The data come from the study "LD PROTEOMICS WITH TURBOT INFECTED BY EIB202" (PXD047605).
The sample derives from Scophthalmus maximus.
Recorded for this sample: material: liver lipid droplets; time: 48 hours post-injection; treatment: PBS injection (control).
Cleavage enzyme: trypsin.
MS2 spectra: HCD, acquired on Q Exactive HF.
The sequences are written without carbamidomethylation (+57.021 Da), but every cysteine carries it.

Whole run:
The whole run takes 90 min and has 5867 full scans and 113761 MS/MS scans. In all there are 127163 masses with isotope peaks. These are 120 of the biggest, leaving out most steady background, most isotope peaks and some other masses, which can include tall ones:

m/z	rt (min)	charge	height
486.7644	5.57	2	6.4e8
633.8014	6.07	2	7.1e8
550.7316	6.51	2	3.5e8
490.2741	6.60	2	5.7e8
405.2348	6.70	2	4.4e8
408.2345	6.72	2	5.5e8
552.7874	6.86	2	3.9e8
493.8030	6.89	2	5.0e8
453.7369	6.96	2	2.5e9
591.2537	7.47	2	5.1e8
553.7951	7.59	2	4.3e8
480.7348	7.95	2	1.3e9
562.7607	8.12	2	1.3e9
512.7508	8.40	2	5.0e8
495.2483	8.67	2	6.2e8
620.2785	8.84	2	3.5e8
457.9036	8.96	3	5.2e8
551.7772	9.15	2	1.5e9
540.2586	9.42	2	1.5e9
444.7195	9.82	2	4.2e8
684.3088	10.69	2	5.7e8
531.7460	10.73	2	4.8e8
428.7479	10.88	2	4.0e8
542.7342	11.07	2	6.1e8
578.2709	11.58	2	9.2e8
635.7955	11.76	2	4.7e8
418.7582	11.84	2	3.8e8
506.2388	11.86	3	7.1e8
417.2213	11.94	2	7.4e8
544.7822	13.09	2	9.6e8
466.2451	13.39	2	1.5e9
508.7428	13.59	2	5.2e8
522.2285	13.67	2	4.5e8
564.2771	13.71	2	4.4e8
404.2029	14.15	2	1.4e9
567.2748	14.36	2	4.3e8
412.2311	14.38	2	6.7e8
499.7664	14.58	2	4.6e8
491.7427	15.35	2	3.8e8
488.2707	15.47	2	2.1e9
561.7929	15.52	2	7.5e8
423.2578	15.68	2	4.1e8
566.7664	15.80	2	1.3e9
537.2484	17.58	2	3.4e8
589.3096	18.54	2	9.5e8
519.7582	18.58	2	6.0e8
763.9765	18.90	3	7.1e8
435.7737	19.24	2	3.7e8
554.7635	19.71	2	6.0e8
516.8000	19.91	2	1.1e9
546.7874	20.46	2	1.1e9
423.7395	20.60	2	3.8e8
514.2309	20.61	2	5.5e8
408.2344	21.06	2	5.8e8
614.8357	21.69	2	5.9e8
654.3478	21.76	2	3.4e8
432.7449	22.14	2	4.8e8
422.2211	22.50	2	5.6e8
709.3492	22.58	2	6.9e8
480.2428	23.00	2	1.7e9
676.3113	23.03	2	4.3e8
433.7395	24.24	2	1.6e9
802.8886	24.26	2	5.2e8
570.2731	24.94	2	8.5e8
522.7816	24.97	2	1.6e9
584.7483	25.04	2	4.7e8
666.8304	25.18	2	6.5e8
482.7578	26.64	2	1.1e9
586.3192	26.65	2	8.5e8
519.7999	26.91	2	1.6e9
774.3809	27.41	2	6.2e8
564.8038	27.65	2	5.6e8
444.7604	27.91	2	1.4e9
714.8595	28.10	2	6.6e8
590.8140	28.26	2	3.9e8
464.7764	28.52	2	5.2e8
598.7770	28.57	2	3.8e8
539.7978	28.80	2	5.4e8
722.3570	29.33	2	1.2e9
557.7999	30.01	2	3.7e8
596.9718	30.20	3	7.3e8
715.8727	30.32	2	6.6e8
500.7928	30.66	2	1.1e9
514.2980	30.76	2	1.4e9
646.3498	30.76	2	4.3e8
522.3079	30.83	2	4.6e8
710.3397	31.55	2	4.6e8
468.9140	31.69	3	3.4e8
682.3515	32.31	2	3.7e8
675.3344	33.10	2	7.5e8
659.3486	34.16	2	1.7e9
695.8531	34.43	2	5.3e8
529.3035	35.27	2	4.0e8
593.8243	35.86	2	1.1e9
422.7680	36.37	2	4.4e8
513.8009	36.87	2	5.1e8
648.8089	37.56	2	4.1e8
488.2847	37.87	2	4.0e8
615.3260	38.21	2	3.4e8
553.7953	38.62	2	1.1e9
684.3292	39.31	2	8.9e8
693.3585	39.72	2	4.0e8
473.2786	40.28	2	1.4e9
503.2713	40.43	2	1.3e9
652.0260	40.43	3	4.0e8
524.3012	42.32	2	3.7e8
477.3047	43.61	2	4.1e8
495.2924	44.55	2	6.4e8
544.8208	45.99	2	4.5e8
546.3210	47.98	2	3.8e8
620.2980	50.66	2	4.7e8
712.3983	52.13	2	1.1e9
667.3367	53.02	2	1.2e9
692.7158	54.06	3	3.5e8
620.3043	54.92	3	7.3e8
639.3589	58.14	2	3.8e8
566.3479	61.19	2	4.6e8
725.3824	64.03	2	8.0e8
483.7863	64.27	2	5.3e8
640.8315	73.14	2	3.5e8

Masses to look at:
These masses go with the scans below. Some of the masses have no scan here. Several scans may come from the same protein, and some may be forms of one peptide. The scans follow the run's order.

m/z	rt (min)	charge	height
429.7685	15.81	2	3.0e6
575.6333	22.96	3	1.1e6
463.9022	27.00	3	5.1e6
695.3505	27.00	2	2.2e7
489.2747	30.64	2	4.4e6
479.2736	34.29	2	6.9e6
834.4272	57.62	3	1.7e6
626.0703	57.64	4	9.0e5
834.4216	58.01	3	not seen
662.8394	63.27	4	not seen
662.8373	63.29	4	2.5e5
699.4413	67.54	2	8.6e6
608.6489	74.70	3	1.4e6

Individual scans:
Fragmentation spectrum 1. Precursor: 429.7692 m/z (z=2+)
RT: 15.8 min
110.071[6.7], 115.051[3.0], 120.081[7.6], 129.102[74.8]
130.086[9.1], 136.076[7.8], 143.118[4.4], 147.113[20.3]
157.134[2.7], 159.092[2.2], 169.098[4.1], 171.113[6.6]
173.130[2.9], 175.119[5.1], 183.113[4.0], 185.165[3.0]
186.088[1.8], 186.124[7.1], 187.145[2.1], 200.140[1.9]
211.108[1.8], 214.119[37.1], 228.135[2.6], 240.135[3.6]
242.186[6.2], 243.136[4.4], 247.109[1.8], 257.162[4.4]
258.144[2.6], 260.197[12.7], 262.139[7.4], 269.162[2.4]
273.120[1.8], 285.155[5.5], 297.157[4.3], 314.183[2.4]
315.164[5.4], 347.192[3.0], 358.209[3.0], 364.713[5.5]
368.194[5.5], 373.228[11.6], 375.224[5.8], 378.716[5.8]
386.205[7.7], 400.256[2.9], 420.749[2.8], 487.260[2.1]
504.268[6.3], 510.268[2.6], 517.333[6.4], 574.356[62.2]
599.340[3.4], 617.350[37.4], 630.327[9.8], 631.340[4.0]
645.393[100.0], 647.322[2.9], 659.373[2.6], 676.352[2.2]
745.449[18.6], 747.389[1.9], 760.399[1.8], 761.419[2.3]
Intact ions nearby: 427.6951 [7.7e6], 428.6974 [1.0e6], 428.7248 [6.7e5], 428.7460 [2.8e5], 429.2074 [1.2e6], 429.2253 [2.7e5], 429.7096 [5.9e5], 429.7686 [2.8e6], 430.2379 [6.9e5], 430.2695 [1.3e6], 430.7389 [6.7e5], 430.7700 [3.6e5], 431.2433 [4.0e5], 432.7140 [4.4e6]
Top hit: IKLEIDK
Probability: 0.85
Runners-up: nothing close
What each peak is:
mz,ion
147.113,y1
262.139,y2
375.224,y3
504.268,y4
617.350,y5
745.449,y6
373.228,y6 2+
242.186,b2
129.102,y1-H2O
130.086,y1-NH3
599.340,y5-H2O
364.713,y6-NH3 2+

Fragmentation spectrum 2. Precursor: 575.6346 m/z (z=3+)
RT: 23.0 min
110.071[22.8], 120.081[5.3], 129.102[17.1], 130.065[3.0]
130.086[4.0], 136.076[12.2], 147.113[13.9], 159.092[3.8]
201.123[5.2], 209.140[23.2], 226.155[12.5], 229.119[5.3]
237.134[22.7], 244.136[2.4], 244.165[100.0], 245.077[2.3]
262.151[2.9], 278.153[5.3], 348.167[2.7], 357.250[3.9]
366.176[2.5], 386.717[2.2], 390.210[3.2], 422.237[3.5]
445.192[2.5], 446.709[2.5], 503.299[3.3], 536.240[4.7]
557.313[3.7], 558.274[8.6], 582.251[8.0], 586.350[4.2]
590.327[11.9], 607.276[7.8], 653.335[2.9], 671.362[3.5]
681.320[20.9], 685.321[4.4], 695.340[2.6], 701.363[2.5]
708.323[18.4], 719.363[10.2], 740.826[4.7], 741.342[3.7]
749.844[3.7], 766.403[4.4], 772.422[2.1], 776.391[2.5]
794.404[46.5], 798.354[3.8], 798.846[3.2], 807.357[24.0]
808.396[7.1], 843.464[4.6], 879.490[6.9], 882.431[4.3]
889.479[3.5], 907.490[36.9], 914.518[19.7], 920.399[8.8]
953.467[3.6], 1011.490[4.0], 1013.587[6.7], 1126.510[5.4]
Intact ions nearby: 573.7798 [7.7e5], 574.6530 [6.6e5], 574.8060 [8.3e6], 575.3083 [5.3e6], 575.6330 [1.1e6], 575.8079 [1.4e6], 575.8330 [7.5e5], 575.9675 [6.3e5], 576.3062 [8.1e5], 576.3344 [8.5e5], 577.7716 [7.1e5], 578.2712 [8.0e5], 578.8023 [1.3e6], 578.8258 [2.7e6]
Top hit: VVHHLWAYESLQSR
Probability: 0.99
Runners-up: nothing close
What each peak is:
mz,ion
262.151,y2
390.210,y3
503.299,y4
590.327,y5
719.363,y6
882.431,y7
953.467,y8
695.340,y11 2+
237.134,b4 2+
586.350,b5
772.422,b6
386.717,b6 2+
843.464,b7
422.237,b7 2+
701.363,y6-H2O
110.071,immonium H
136.076,immonium Y
159.092,immonium W

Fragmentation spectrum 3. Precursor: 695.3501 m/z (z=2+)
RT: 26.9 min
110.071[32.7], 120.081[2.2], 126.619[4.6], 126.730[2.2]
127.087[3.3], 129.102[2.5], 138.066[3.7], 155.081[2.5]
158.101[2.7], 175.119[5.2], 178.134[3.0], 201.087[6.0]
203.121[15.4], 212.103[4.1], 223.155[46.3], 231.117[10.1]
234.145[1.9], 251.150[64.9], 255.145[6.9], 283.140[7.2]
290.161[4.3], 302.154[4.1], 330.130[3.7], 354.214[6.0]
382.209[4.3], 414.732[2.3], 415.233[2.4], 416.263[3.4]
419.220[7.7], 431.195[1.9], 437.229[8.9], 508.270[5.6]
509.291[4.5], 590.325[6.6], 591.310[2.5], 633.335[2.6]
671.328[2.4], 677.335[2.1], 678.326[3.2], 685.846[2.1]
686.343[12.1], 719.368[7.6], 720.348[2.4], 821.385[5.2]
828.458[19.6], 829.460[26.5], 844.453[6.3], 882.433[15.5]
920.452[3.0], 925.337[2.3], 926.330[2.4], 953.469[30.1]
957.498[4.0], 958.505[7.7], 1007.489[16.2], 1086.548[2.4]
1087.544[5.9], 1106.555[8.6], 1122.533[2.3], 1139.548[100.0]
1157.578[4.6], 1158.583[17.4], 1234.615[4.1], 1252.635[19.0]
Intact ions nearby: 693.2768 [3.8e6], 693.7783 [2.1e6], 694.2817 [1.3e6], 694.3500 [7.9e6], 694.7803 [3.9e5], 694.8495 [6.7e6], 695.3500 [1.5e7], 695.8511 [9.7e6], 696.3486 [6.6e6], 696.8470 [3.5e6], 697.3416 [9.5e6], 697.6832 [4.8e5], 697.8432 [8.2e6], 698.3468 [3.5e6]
Compared with scan 2, this peptide measures about 335.20 Da lighter. Recurring here: scan 2's y5, y6, y7 and y8. Moved by the same mass: scan 2's b5 to 251.150 (b2 here), b6 to 437.229 (b3 here), b7 to 508.270 (b4 here).
Top hit: HLWAYESLQSR
Probability: 0.99
Runners-up: nothing close
What each peak is:
mz,ion
175.119,y1
590.325,y5
719.368,y6
882.433,y7
953.469,y8
1139.548,y9
1252.635,y10
251.150,b2
437.229,b3
508.270,b4
671.328,b5
1234.615,y10-H2O
419.220,b3-H2O
223.155,a2
686.343,precursor-H2O 2+
110.071,immonium H

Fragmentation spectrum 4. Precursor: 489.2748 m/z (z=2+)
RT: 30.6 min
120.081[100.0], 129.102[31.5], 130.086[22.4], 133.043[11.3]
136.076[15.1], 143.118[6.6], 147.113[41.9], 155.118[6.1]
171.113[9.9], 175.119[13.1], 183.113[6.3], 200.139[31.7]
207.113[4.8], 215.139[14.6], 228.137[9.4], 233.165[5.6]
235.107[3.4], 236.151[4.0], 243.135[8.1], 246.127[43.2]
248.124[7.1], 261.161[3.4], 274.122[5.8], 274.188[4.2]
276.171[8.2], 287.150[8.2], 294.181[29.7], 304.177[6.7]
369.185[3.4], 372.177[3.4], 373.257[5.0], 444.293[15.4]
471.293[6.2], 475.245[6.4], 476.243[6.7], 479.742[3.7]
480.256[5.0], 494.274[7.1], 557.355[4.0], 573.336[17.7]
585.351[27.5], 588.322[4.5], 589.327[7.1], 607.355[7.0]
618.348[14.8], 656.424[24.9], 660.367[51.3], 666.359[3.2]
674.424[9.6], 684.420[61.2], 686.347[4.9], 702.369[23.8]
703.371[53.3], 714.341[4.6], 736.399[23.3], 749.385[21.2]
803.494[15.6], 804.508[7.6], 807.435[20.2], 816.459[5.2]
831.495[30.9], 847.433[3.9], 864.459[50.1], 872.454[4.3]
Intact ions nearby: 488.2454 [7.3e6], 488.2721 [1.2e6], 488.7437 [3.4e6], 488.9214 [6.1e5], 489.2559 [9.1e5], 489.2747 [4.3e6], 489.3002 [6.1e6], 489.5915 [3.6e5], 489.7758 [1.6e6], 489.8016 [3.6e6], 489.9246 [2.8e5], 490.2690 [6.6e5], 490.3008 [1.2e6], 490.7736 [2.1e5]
Top hit: LGFSEAVVR
Probability: 0.99
Runners-up: nothing close
What each peak is:
mz,ion
175.119,y1
274.188,y2
373.257,y3
444.293,y4
573.336,y5
660.367,y6
807.435,y7
864.459,y8
171.113,b2
847.433,y8-NH3
686.347,b7-H2O
143.118,a2
120.081,immonium F
Likely also present: LEELAFTR [z=2] - b2 243.135, b3 372.177, y4 494.274, y5 607.355, b6 703.371, y6 736.399

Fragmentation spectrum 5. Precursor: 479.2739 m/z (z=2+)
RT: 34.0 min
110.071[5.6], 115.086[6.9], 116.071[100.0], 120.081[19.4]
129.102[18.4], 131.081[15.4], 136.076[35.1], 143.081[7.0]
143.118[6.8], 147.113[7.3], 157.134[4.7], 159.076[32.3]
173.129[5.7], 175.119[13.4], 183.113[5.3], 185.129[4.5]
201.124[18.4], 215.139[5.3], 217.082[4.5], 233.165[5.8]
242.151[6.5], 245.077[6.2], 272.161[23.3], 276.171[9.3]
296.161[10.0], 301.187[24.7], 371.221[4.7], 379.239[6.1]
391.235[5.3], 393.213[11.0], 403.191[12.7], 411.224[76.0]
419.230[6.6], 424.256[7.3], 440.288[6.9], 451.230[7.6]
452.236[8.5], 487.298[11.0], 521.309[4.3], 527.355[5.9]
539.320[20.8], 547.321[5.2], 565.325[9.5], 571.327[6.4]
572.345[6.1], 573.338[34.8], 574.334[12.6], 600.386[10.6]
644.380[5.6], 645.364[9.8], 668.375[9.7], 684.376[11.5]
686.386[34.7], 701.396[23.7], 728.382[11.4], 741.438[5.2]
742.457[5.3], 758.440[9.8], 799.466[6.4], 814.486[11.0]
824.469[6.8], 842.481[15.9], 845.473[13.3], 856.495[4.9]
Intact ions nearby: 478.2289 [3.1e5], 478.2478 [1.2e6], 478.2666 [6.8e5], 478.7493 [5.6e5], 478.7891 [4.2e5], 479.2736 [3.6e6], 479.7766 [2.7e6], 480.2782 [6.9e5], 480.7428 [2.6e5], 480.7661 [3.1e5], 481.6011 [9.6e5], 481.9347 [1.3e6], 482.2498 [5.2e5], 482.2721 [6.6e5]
Top hit: TGLFKPPTP
Probability: 0.99
Runners-up: nothing close
What each peak is:
mz,ion
116.071,y1
411.224,y4
539.320,y5
686.386,y6
799.466,y7
856.495,y8
159.076,b2
272.161,b3
419.230,b4
547.321,b5
644.380,b6
741.438,b7
371.221,b7 2+
842.481,b8
296.161,y3-H2O
393.213,y4-H2O
521.309,y5-H2O
668.375,y6-H2O
391.235,y7-H2O 2+
824.469,b8-H2O
131.081,a2
814.486,a8
276.171,internal-FK
424.256,internal-KPPT
120.081,immonium F

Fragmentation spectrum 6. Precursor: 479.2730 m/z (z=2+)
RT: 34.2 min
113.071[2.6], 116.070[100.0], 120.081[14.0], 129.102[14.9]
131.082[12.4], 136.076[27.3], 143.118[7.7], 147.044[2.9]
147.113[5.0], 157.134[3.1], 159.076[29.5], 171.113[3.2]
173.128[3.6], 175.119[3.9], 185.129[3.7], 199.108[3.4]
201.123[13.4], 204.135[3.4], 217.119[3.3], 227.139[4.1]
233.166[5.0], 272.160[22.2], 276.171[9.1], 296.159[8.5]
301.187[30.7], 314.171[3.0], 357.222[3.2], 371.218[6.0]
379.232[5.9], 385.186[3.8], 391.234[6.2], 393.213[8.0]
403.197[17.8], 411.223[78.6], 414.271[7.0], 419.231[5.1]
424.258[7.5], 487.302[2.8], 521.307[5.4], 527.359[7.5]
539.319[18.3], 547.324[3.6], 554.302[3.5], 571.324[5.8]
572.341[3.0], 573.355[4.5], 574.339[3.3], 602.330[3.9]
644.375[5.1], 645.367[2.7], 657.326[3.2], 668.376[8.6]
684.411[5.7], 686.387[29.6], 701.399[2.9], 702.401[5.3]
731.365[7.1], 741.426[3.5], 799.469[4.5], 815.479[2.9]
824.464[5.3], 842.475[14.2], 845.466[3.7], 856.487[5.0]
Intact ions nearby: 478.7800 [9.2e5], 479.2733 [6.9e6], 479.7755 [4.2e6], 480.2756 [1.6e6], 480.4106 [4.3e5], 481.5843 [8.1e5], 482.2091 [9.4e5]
Same precursor as scan 5 and at about the same time. Recurring here: scan 5's b7 2+, b8, y1, y4, y5, y6, y7 and y8.
Top hit: TGLFKPPTP
Probability: 0.99
Runners-up: nothing close
What each peak is:
mz,ion
116.070,y1
217.119,y2
314.171,y3
411.223,y4
539.319,y5
686.387,y6
799.469,y7
856.487,y8
159.076,b2
272.160,b3
419.231,b4
547.324,b5
644.375,b6
741.426,b7
371.218,b7 2+
842.475,b8
199.108,y2-H2O
296.159,y3-H2O
393.213,y4-H2O
521.307,y5-H2O
668.376,y6-H2O
391.234,y7-H2O 2+
824.464,b8-H2O
131.082,a2
143.118,internal-GL-CO
171.113,internal-GL
276.171,internal-FK
424.258,internal-KPPT
120.081,immonium F

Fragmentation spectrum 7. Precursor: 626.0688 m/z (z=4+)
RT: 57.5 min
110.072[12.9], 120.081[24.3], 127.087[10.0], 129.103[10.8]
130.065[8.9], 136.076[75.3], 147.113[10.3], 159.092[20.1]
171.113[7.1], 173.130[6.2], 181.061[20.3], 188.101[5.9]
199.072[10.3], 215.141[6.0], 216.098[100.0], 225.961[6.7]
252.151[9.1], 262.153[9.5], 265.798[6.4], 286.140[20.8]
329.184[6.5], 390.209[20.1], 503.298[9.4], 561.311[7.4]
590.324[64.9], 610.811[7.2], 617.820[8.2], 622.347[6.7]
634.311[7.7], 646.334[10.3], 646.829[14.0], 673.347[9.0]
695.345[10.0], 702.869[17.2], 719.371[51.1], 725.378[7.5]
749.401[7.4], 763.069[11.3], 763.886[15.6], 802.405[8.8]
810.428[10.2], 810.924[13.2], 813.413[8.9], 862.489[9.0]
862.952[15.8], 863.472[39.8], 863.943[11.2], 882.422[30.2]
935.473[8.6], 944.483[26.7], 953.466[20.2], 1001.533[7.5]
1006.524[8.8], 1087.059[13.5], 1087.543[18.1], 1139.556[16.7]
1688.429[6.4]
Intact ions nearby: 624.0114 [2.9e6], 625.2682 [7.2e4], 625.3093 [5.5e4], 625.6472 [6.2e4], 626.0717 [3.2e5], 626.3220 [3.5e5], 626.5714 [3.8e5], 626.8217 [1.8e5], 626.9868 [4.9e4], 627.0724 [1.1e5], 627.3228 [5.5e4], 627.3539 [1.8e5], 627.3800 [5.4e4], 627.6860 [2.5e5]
Compared with scan 2, the neutral mass is about 776.36 Da heavier. The peaks in common include scan 2's y2, y3, y4, y5, y6, y7, y8 and y11 2+. Shifted by that mass, divided by the ion's charge: scan 2's b7 2+ to 810.428 (b14 2+ here).
Top hit: SQIGDLYVVHHLWAYESLQSR
Probability: 0.99
Runners-up: nothing close
What each peak is:
mz,ion
262.153,y2
390.209,y3
503.298,y4
252.151,y4 2+
590.324,y5
719.371,y6
882.422,y7
953.466,y8
1139.556,y9
695.345,y11 2+
763.886,y12 2+
813.413,y13 2+
862.952,y14 2+
944.483,y15 2+
1087.059,y18 2+
216.098,b2
329.184,b3
810.428,b14 2+
935.473,y8-H2O
617.820,y10-H2O 2+
199.072,b2-NH3
673.347,b12-NH3 2+
188.101,a2
171.113,internal-IG
286.140,internal-IGD
110.072,immonium H
136.076,immonium Y
159.092,immonium W
810.924,b14 2+ iso1

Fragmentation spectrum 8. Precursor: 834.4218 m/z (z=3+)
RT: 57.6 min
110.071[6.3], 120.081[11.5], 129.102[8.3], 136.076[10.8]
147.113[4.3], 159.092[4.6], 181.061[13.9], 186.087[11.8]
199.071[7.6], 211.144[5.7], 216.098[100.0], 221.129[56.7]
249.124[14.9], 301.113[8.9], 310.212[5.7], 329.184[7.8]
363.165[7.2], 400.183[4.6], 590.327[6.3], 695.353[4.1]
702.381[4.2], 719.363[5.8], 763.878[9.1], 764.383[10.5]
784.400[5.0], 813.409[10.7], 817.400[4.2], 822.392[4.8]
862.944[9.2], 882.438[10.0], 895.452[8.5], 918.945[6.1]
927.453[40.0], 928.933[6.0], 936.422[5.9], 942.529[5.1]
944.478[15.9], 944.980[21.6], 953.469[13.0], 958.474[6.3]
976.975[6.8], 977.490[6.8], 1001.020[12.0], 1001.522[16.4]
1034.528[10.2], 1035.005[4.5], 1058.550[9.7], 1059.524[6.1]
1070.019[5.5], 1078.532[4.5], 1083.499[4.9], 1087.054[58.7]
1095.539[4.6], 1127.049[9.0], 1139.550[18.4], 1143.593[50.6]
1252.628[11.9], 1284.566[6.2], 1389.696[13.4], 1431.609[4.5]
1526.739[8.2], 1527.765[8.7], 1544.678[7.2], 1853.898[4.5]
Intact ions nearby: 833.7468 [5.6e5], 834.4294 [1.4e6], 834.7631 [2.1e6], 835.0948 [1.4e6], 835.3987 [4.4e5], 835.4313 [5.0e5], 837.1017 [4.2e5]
The same neutral mass as scan 7, in a different charge state and at about the same time. The peaks in common include that scan's y8, y9, y11 2+, y12 2+, y13 2+, y14 2+, y15 2+ and y18 2+.
Top hit: SQIGDLYVVHHLWAYESLQSR
Probability: 0.99
Runners-up: nothing close
What each peak is:
mz,ion
590.327,y5
719.363,y6
882.438,y7
953.469,y8
1139.550,y9
1252.628,y10
1389.696,y11
695.353,y11 2+
1526.739,y12
763.878,y12 2+
813.409,y13 2+
862.944,y14 2+
944.478,y15 2+
1001.020,y16 2+
1058.550,y17 2+
1087.054,y18 2+
1143.593,y19 2+
216.098,b2
329.184,b3
1078.532,y18-NH3 2+
199.071,b2-NH3
958.474,b9-NH3
1095.539,b10-NH3
110.071,immonium H
136.076,immonium Y
159.092,immonium W
764.383,y12 2+ iso1
944.980,y15 2+ iso1
1001.522,y16 2+ iso1

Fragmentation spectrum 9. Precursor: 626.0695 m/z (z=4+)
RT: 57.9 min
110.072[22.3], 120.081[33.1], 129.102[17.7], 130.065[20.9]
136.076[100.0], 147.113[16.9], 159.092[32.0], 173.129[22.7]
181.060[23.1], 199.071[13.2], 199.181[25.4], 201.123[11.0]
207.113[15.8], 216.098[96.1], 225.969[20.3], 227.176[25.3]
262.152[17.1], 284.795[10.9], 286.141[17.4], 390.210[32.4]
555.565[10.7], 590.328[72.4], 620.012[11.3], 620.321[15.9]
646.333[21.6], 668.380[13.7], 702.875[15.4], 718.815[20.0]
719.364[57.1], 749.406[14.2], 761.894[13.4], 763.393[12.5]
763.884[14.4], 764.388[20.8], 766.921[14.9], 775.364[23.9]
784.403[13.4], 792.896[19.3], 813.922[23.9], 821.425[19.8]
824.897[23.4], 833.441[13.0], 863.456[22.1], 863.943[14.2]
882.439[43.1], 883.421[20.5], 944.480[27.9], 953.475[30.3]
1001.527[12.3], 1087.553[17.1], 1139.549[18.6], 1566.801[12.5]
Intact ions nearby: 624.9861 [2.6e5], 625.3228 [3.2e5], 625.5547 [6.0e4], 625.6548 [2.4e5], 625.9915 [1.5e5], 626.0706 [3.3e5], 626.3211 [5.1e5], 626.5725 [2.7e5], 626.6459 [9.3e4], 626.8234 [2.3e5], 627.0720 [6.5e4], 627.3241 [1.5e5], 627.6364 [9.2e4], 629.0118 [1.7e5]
The same precursor as scan 7 and at about the same time. Shared peaks include that scan's y3, y5, y6, y7, y8, y9, y12 2+ and y15 2+.
Top hit: SQIGDLYVVHHLWAYESLQSR
Probability: 0.99
Runners-up: nothing close
What each peak is:
mz,ion
262.152,y2
390.210,y3
590.328,y5
719.364,y6
882.439,y7
953.475,y8
1139.549,y9
763.884,y12 2+
944.480,y15 2+
216.098,b2
199.071,b2-NH3
173.129,internal-SL-CO
201.123,internal-SL
286.141,internal-IGD
110.072,immonium H
136.076,immonium Y
159.092,immonium W
764.388,y12 2+ iso1

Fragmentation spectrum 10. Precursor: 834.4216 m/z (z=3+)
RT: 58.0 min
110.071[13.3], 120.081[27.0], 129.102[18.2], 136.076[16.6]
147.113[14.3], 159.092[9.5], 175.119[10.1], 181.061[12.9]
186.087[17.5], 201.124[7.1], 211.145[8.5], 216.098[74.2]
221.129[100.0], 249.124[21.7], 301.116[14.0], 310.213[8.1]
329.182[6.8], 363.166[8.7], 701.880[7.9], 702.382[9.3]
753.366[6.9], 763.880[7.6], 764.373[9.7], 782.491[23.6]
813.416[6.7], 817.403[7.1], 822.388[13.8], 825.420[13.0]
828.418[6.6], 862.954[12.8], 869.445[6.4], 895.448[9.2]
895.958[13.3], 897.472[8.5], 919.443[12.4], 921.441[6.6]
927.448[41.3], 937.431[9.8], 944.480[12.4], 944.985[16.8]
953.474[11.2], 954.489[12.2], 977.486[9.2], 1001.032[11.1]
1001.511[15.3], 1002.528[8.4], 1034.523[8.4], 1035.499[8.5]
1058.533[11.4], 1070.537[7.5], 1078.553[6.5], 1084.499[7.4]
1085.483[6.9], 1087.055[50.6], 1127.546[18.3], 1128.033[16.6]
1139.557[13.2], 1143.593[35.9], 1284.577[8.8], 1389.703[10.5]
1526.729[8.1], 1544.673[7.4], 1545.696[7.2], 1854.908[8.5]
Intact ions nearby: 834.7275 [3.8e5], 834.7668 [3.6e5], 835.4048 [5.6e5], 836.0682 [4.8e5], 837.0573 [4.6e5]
Same precursor as scan 8 and at about the same time. Recurring here: scan 8's y12 2+, y13 2+, y14 2+, y15 2+, y16 2+, y17 2+, y18 2+ and y19 2+.
Top hit: SQIGDLYVVHHLWAYESLQSR
Probability: 0.99
Runners-up: nothing close
What each peak is:
mz,ion
175.119,y1
953.474,y8
1139.557,y9
1389.703,y11
1526.729,y12
763.880,y12 2+
813.416,y13 2+
862.954,y14 2+
944.480,y15 2+
1001.032,y16 2+
1058.533,y17 2+
1087.055,y18 2+
1143.593,y19 2+
216.098,b2
329.182,b3
828.418,precursor-H2O 3+
110.071,immonium H
136.076,immonium Y
159.092,immonium W
944.985,y15 2+ iso1

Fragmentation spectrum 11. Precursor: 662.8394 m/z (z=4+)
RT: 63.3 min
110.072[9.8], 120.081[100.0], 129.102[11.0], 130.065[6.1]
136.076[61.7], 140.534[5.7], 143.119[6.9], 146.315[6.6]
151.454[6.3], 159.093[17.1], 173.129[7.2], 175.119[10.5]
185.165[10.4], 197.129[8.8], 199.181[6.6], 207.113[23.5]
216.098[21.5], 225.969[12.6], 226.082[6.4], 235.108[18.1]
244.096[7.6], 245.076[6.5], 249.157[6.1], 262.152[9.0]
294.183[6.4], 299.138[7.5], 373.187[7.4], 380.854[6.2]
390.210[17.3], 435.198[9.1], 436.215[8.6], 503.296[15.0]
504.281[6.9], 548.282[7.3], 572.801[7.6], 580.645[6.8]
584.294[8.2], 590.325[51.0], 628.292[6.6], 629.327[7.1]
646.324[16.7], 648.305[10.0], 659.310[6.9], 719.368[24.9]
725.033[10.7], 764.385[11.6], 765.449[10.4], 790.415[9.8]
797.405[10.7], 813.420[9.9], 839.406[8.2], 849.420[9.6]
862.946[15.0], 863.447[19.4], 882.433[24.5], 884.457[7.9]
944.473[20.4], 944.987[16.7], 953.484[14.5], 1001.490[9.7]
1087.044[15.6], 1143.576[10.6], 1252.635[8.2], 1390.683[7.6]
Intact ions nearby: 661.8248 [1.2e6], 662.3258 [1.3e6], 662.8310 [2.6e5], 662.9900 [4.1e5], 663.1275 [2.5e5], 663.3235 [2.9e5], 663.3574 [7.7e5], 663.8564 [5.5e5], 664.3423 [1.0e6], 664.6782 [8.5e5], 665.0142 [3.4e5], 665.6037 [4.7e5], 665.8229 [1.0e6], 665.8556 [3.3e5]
Compared with scan 9, this peptide measures about 147.08 Da heavier. The peaks in common include that scan's y2, y3, y5, y6, y7 and y15 2+.
Top hit: FSQIGDLYVVHHLWAYESLQSR
Probability: 0.99
Runners-up: nothing close
What each peak is:
mz,ion
175.119,y1
262.152,y2
390.210,y3
503.296,y4
590.325,y5
719.368,y6
882.433,y7
1252.635,y10
813.420,y13 2+
862.946,y14 2+
944.473,y15 2+
1087.044,y18 2+
725.033,y18 3+
1143.576,y19 2+
235.108,b2
648.305,b6
373.187,y3-NH3
207.113,a2
216.098,internal-SQ
110.072,immonium H
120.081,immonium F
136.076,immonium Y
159.093,immonium W
863.447,y14 2+ iso1

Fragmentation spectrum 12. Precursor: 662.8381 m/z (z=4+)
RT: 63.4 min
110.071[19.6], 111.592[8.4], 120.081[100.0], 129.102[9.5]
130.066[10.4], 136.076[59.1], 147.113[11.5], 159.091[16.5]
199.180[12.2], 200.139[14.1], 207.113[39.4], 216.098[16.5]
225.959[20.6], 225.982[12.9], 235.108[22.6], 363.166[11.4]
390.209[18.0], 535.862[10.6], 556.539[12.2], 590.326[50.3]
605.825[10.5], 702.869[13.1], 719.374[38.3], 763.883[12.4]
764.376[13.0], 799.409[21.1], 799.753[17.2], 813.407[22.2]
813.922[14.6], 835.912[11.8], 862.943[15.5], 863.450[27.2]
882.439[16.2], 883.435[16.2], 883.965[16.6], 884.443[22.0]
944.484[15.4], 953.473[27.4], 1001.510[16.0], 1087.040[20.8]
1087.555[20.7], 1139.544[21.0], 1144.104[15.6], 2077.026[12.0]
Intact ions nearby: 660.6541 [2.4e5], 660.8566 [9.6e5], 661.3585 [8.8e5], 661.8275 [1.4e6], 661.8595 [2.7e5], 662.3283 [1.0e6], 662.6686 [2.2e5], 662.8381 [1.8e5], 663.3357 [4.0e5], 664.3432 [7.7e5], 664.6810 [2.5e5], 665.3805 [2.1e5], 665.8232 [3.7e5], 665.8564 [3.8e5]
The same precursor as scan 11 and at about the same time. Recurring here: scan 11's y3, y5, y6, y7, y13 2+, y14 2+, y15 2+ and y18 2+.
Top hit: FSQIGDLYVVHHLWAYESLQSR
Probability: 0.99
Runners-up: nothing close
What each peak is:
mz,ion
390.209,y3
590.326,y5
719.374,y6
882.439,y7
953.473,y8
1139.544,y9
763.883,y12 2+
813.407,y13 2+
862.943,y14 2+
944.484,y15 2+
1087.040,y18 2+
235.108,b2
363.166,b3
883.965,b15 2+
207.113,a2
216.098,internal-SQ
110.071,immonium H
120.081,immonium F
136.076,immonium Y
159.091,immonium W
863.450,y14 2+ iso1
883.435,y7 iso1

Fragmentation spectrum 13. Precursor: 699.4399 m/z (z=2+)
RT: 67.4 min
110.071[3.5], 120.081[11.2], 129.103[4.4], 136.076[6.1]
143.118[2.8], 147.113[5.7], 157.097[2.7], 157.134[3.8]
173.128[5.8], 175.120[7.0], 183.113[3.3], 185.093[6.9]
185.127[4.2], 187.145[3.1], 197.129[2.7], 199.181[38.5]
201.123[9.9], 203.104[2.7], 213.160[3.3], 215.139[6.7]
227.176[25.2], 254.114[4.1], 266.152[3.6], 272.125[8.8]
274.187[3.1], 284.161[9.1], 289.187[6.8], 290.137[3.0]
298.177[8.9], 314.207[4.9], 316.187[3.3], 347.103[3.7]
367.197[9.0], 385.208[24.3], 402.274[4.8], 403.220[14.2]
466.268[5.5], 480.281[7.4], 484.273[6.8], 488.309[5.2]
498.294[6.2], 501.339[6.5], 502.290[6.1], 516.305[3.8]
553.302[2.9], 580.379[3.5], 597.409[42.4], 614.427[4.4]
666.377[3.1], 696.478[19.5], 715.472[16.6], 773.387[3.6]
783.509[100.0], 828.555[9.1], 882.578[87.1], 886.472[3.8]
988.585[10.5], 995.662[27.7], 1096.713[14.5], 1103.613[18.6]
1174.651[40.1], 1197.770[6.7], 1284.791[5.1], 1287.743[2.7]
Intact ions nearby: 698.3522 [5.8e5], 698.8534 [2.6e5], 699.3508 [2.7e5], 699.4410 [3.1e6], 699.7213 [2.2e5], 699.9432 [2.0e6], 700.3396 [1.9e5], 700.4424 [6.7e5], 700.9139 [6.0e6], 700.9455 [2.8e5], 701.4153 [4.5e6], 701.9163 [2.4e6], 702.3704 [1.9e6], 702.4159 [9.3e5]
Top hit: ISTTLVSVPLIVR
Probability: 0.99
Runners-up: nothing close
What each peak is:
mz,ion
175.120,y1
274.187,y2
597.409,y5
696.478,y6
783.509,y7
882.578,y8
995.662,y9
1096.713,y10
1284.791,y12
201.123,b2
403.220,b4
516.305,b5
580.379,y5-NH3
183.113,b2-H2O
284.161,b3-H2O
385.208,b4-H2O
498.294,b5-H2O
173.128,a2
488.309,a5
185.093,internal-TT-H2O
187.145,internal-TL-CO
197.129,internal-VP
199.181,internal-LI-CO
203.104,internal-TT
213.160,internal-LV
215.139,internal-TL
227.176,internal-LI
272.125,internal-STT-H2O
290.137,internal-STT
298.177,internal-TTL-H2O
314.207,internal-TLV
316.187,internal-TTL

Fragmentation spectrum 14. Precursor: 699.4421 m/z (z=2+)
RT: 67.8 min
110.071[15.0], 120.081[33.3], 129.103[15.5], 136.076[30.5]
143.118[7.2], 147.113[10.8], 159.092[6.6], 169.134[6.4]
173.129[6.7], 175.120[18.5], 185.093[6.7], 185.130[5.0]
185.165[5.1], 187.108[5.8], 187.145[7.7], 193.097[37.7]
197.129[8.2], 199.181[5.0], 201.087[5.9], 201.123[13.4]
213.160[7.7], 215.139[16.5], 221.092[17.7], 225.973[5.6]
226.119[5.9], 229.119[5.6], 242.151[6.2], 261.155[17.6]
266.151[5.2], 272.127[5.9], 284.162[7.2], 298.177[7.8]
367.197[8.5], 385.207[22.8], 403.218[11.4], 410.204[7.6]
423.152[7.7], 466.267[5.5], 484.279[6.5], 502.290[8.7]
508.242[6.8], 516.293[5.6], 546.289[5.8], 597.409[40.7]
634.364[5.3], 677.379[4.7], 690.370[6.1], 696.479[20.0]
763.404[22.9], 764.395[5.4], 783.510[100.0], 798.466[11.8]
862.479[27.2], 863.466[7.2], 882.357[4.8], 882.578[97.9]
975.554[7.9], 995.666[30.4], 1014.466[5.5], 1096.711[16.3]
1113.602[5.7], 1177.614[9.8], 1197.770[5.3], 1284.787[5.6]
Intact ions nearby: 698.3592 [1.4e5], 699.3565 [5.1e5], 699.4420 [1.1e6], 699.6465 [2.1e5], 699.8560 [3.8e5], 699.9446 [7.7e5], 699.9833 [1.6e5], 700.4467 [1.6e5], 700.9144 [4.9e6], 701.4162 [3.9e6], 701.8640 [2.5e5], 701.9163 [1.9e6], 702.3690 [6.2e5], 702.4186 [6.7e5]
The same precursor as scan 13 and at about the same time. Recurring here: that scan's y1, y5, y6, y7, y8, y9, y10 and y12.
Top hit: ISTTLVSVPLIVR
Probability: 0.99
Runners-up: nothing close
What each peak is:
mz,ion
175.120,y1
597.409,y5
696.479,y6
783.510,y7
882.578,y8
995.666,y9
1096.711,y10
1197.770,y11
1284.787,y12
201.123,b2
403.218,b4
284.162,b3-H2O
385.207,b4-H2O
173.129,a2
169.134,internal-VP-CO
185.165,internal-LV-CO
187.108,internal-VS
187.145,internal-TL-CO
197.129,internal-VP
213.160,internal-LV
215.139,internal-TL
Likely also present: GYSDIVEM[+15.9949]LLNK [z=2] - y1 147.113, b2 221.092, y2 261.155, b4 423.152, y5 634.364, y6 763.404, y8 975.554, y10 1177.614

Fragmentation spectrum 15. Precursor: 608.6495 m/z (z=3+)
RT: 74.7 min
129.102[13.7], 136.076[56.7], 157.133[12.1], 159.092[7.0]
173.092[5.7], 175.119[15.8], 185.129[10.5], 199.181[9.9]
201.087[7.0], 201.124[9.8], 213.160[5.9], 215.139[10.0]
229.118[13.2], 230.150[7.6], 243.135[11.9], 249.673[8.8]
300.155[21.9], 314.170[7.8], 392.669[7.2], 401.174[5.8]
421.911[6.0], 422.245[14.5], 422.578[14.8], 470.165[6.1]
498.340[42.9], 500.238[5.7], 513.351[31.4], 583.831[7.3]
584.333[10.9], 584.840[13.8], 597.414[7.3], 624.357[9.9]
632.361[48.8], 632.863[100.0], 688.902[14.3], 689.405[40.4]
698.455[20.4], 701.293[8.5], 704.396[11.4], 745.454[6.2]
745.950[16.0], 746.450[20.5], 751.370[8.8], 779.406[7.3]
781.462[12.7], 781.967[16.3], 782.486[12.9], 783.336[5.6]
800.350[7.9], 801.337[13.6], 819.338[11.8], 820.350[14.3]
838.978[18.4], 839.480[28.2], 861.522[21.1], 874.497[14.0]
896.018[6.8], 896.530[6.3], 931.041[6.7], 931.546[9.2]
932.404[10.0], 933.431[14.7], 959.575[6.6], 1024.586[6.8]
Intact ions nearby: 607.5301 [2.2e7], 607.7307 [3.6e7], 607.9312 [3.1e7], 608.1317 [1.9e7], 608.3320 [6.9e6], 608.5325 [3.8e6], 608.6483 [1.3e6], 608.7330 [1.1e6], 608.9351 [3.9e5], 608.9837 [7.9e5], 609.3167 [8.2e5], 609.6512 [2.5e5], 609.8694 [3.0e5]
Top hit: EGWDVNVYYTVPLIR
Probability: 0.99
Runners-up: nothing close
What each peak is:
mz,ion
175.119,y1
498.340,y4
249.673,y4 2+
597.414,y5
698.455,y6
861.522,y7
1024.586,y8
701.293,b6
800.350,b7
470.165,b4-H2O
783.336,b7-NH3
136.076,immonium Y
159.092,immonium W

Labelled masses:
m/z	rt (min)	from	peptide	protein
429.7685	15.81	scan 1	IKLEIDK	-
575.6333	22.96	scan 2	VVHHLWAYESLQSR	NipSnap-like 1 isoform 3 (A0A2U9BUI9)
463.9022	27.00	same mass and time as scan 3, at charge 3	HLWAYESLQSR	NipSnap-like 1 isoform 3 (A0A2U9BUI9)
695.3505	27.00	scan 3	HLWAYESLQSR	NipSnap-like 1 isoform 3 (A0A2U9BUI9)
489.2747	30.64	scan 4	LGFSEAVVR	fam210b
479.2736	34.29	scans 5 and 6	TGLFKPPTP	fam210b
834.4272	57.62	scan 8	SQIGDLYVVHHLWAYESLQSR	NipSnap-like 1 isoform 3 (A0A2U9BUI9)
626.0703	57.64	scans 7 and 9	SQIGDLYVVHHLWAYESLQSR	NipSnap-like 1 isoform 3 (A0A2U9BUI9)
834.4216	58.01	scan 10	SQIGDLYVVHHLWAYESLQSR	NipSnap-like 1 isoform 3 (A0A2U9BUI9)
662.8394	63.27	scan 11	FSQIGDLYVVHHLWAYESLQSR	NipSnap-like 1 isoform 3 (A0A2U9BUI9)
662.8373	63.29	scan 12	FSQIGDLYVVHHLWAYESLQSR	NipSnap-like 1 isoform 3 (A0A2U9BUI9)
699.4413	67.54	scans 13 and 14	ISTTLVSVPLIVR	fam210b
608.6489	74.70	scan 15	EGWDVNVYYTVPLIR	NipSnap-like 1 isoform 3 (A0A2U9BUI9)

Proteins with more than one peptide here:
- Scans 2, 3, 7, 8, 9, 10, 11, 12 and 15: 5 peptides of NipSnap-like 1 isoform 3 (SMAX5B_010463, A0A2U9BUI9). These scans cover residues 215-236 and 247-261 of its 277 residues.
- Scans 4, 5, 6, 13 and 14: 3 peptides of Family with sequence similarity 210 member B (fam210b, A0A8D3AK80). These scans cover residues 248-256, 281-293 and 298-306 of its 306 residues.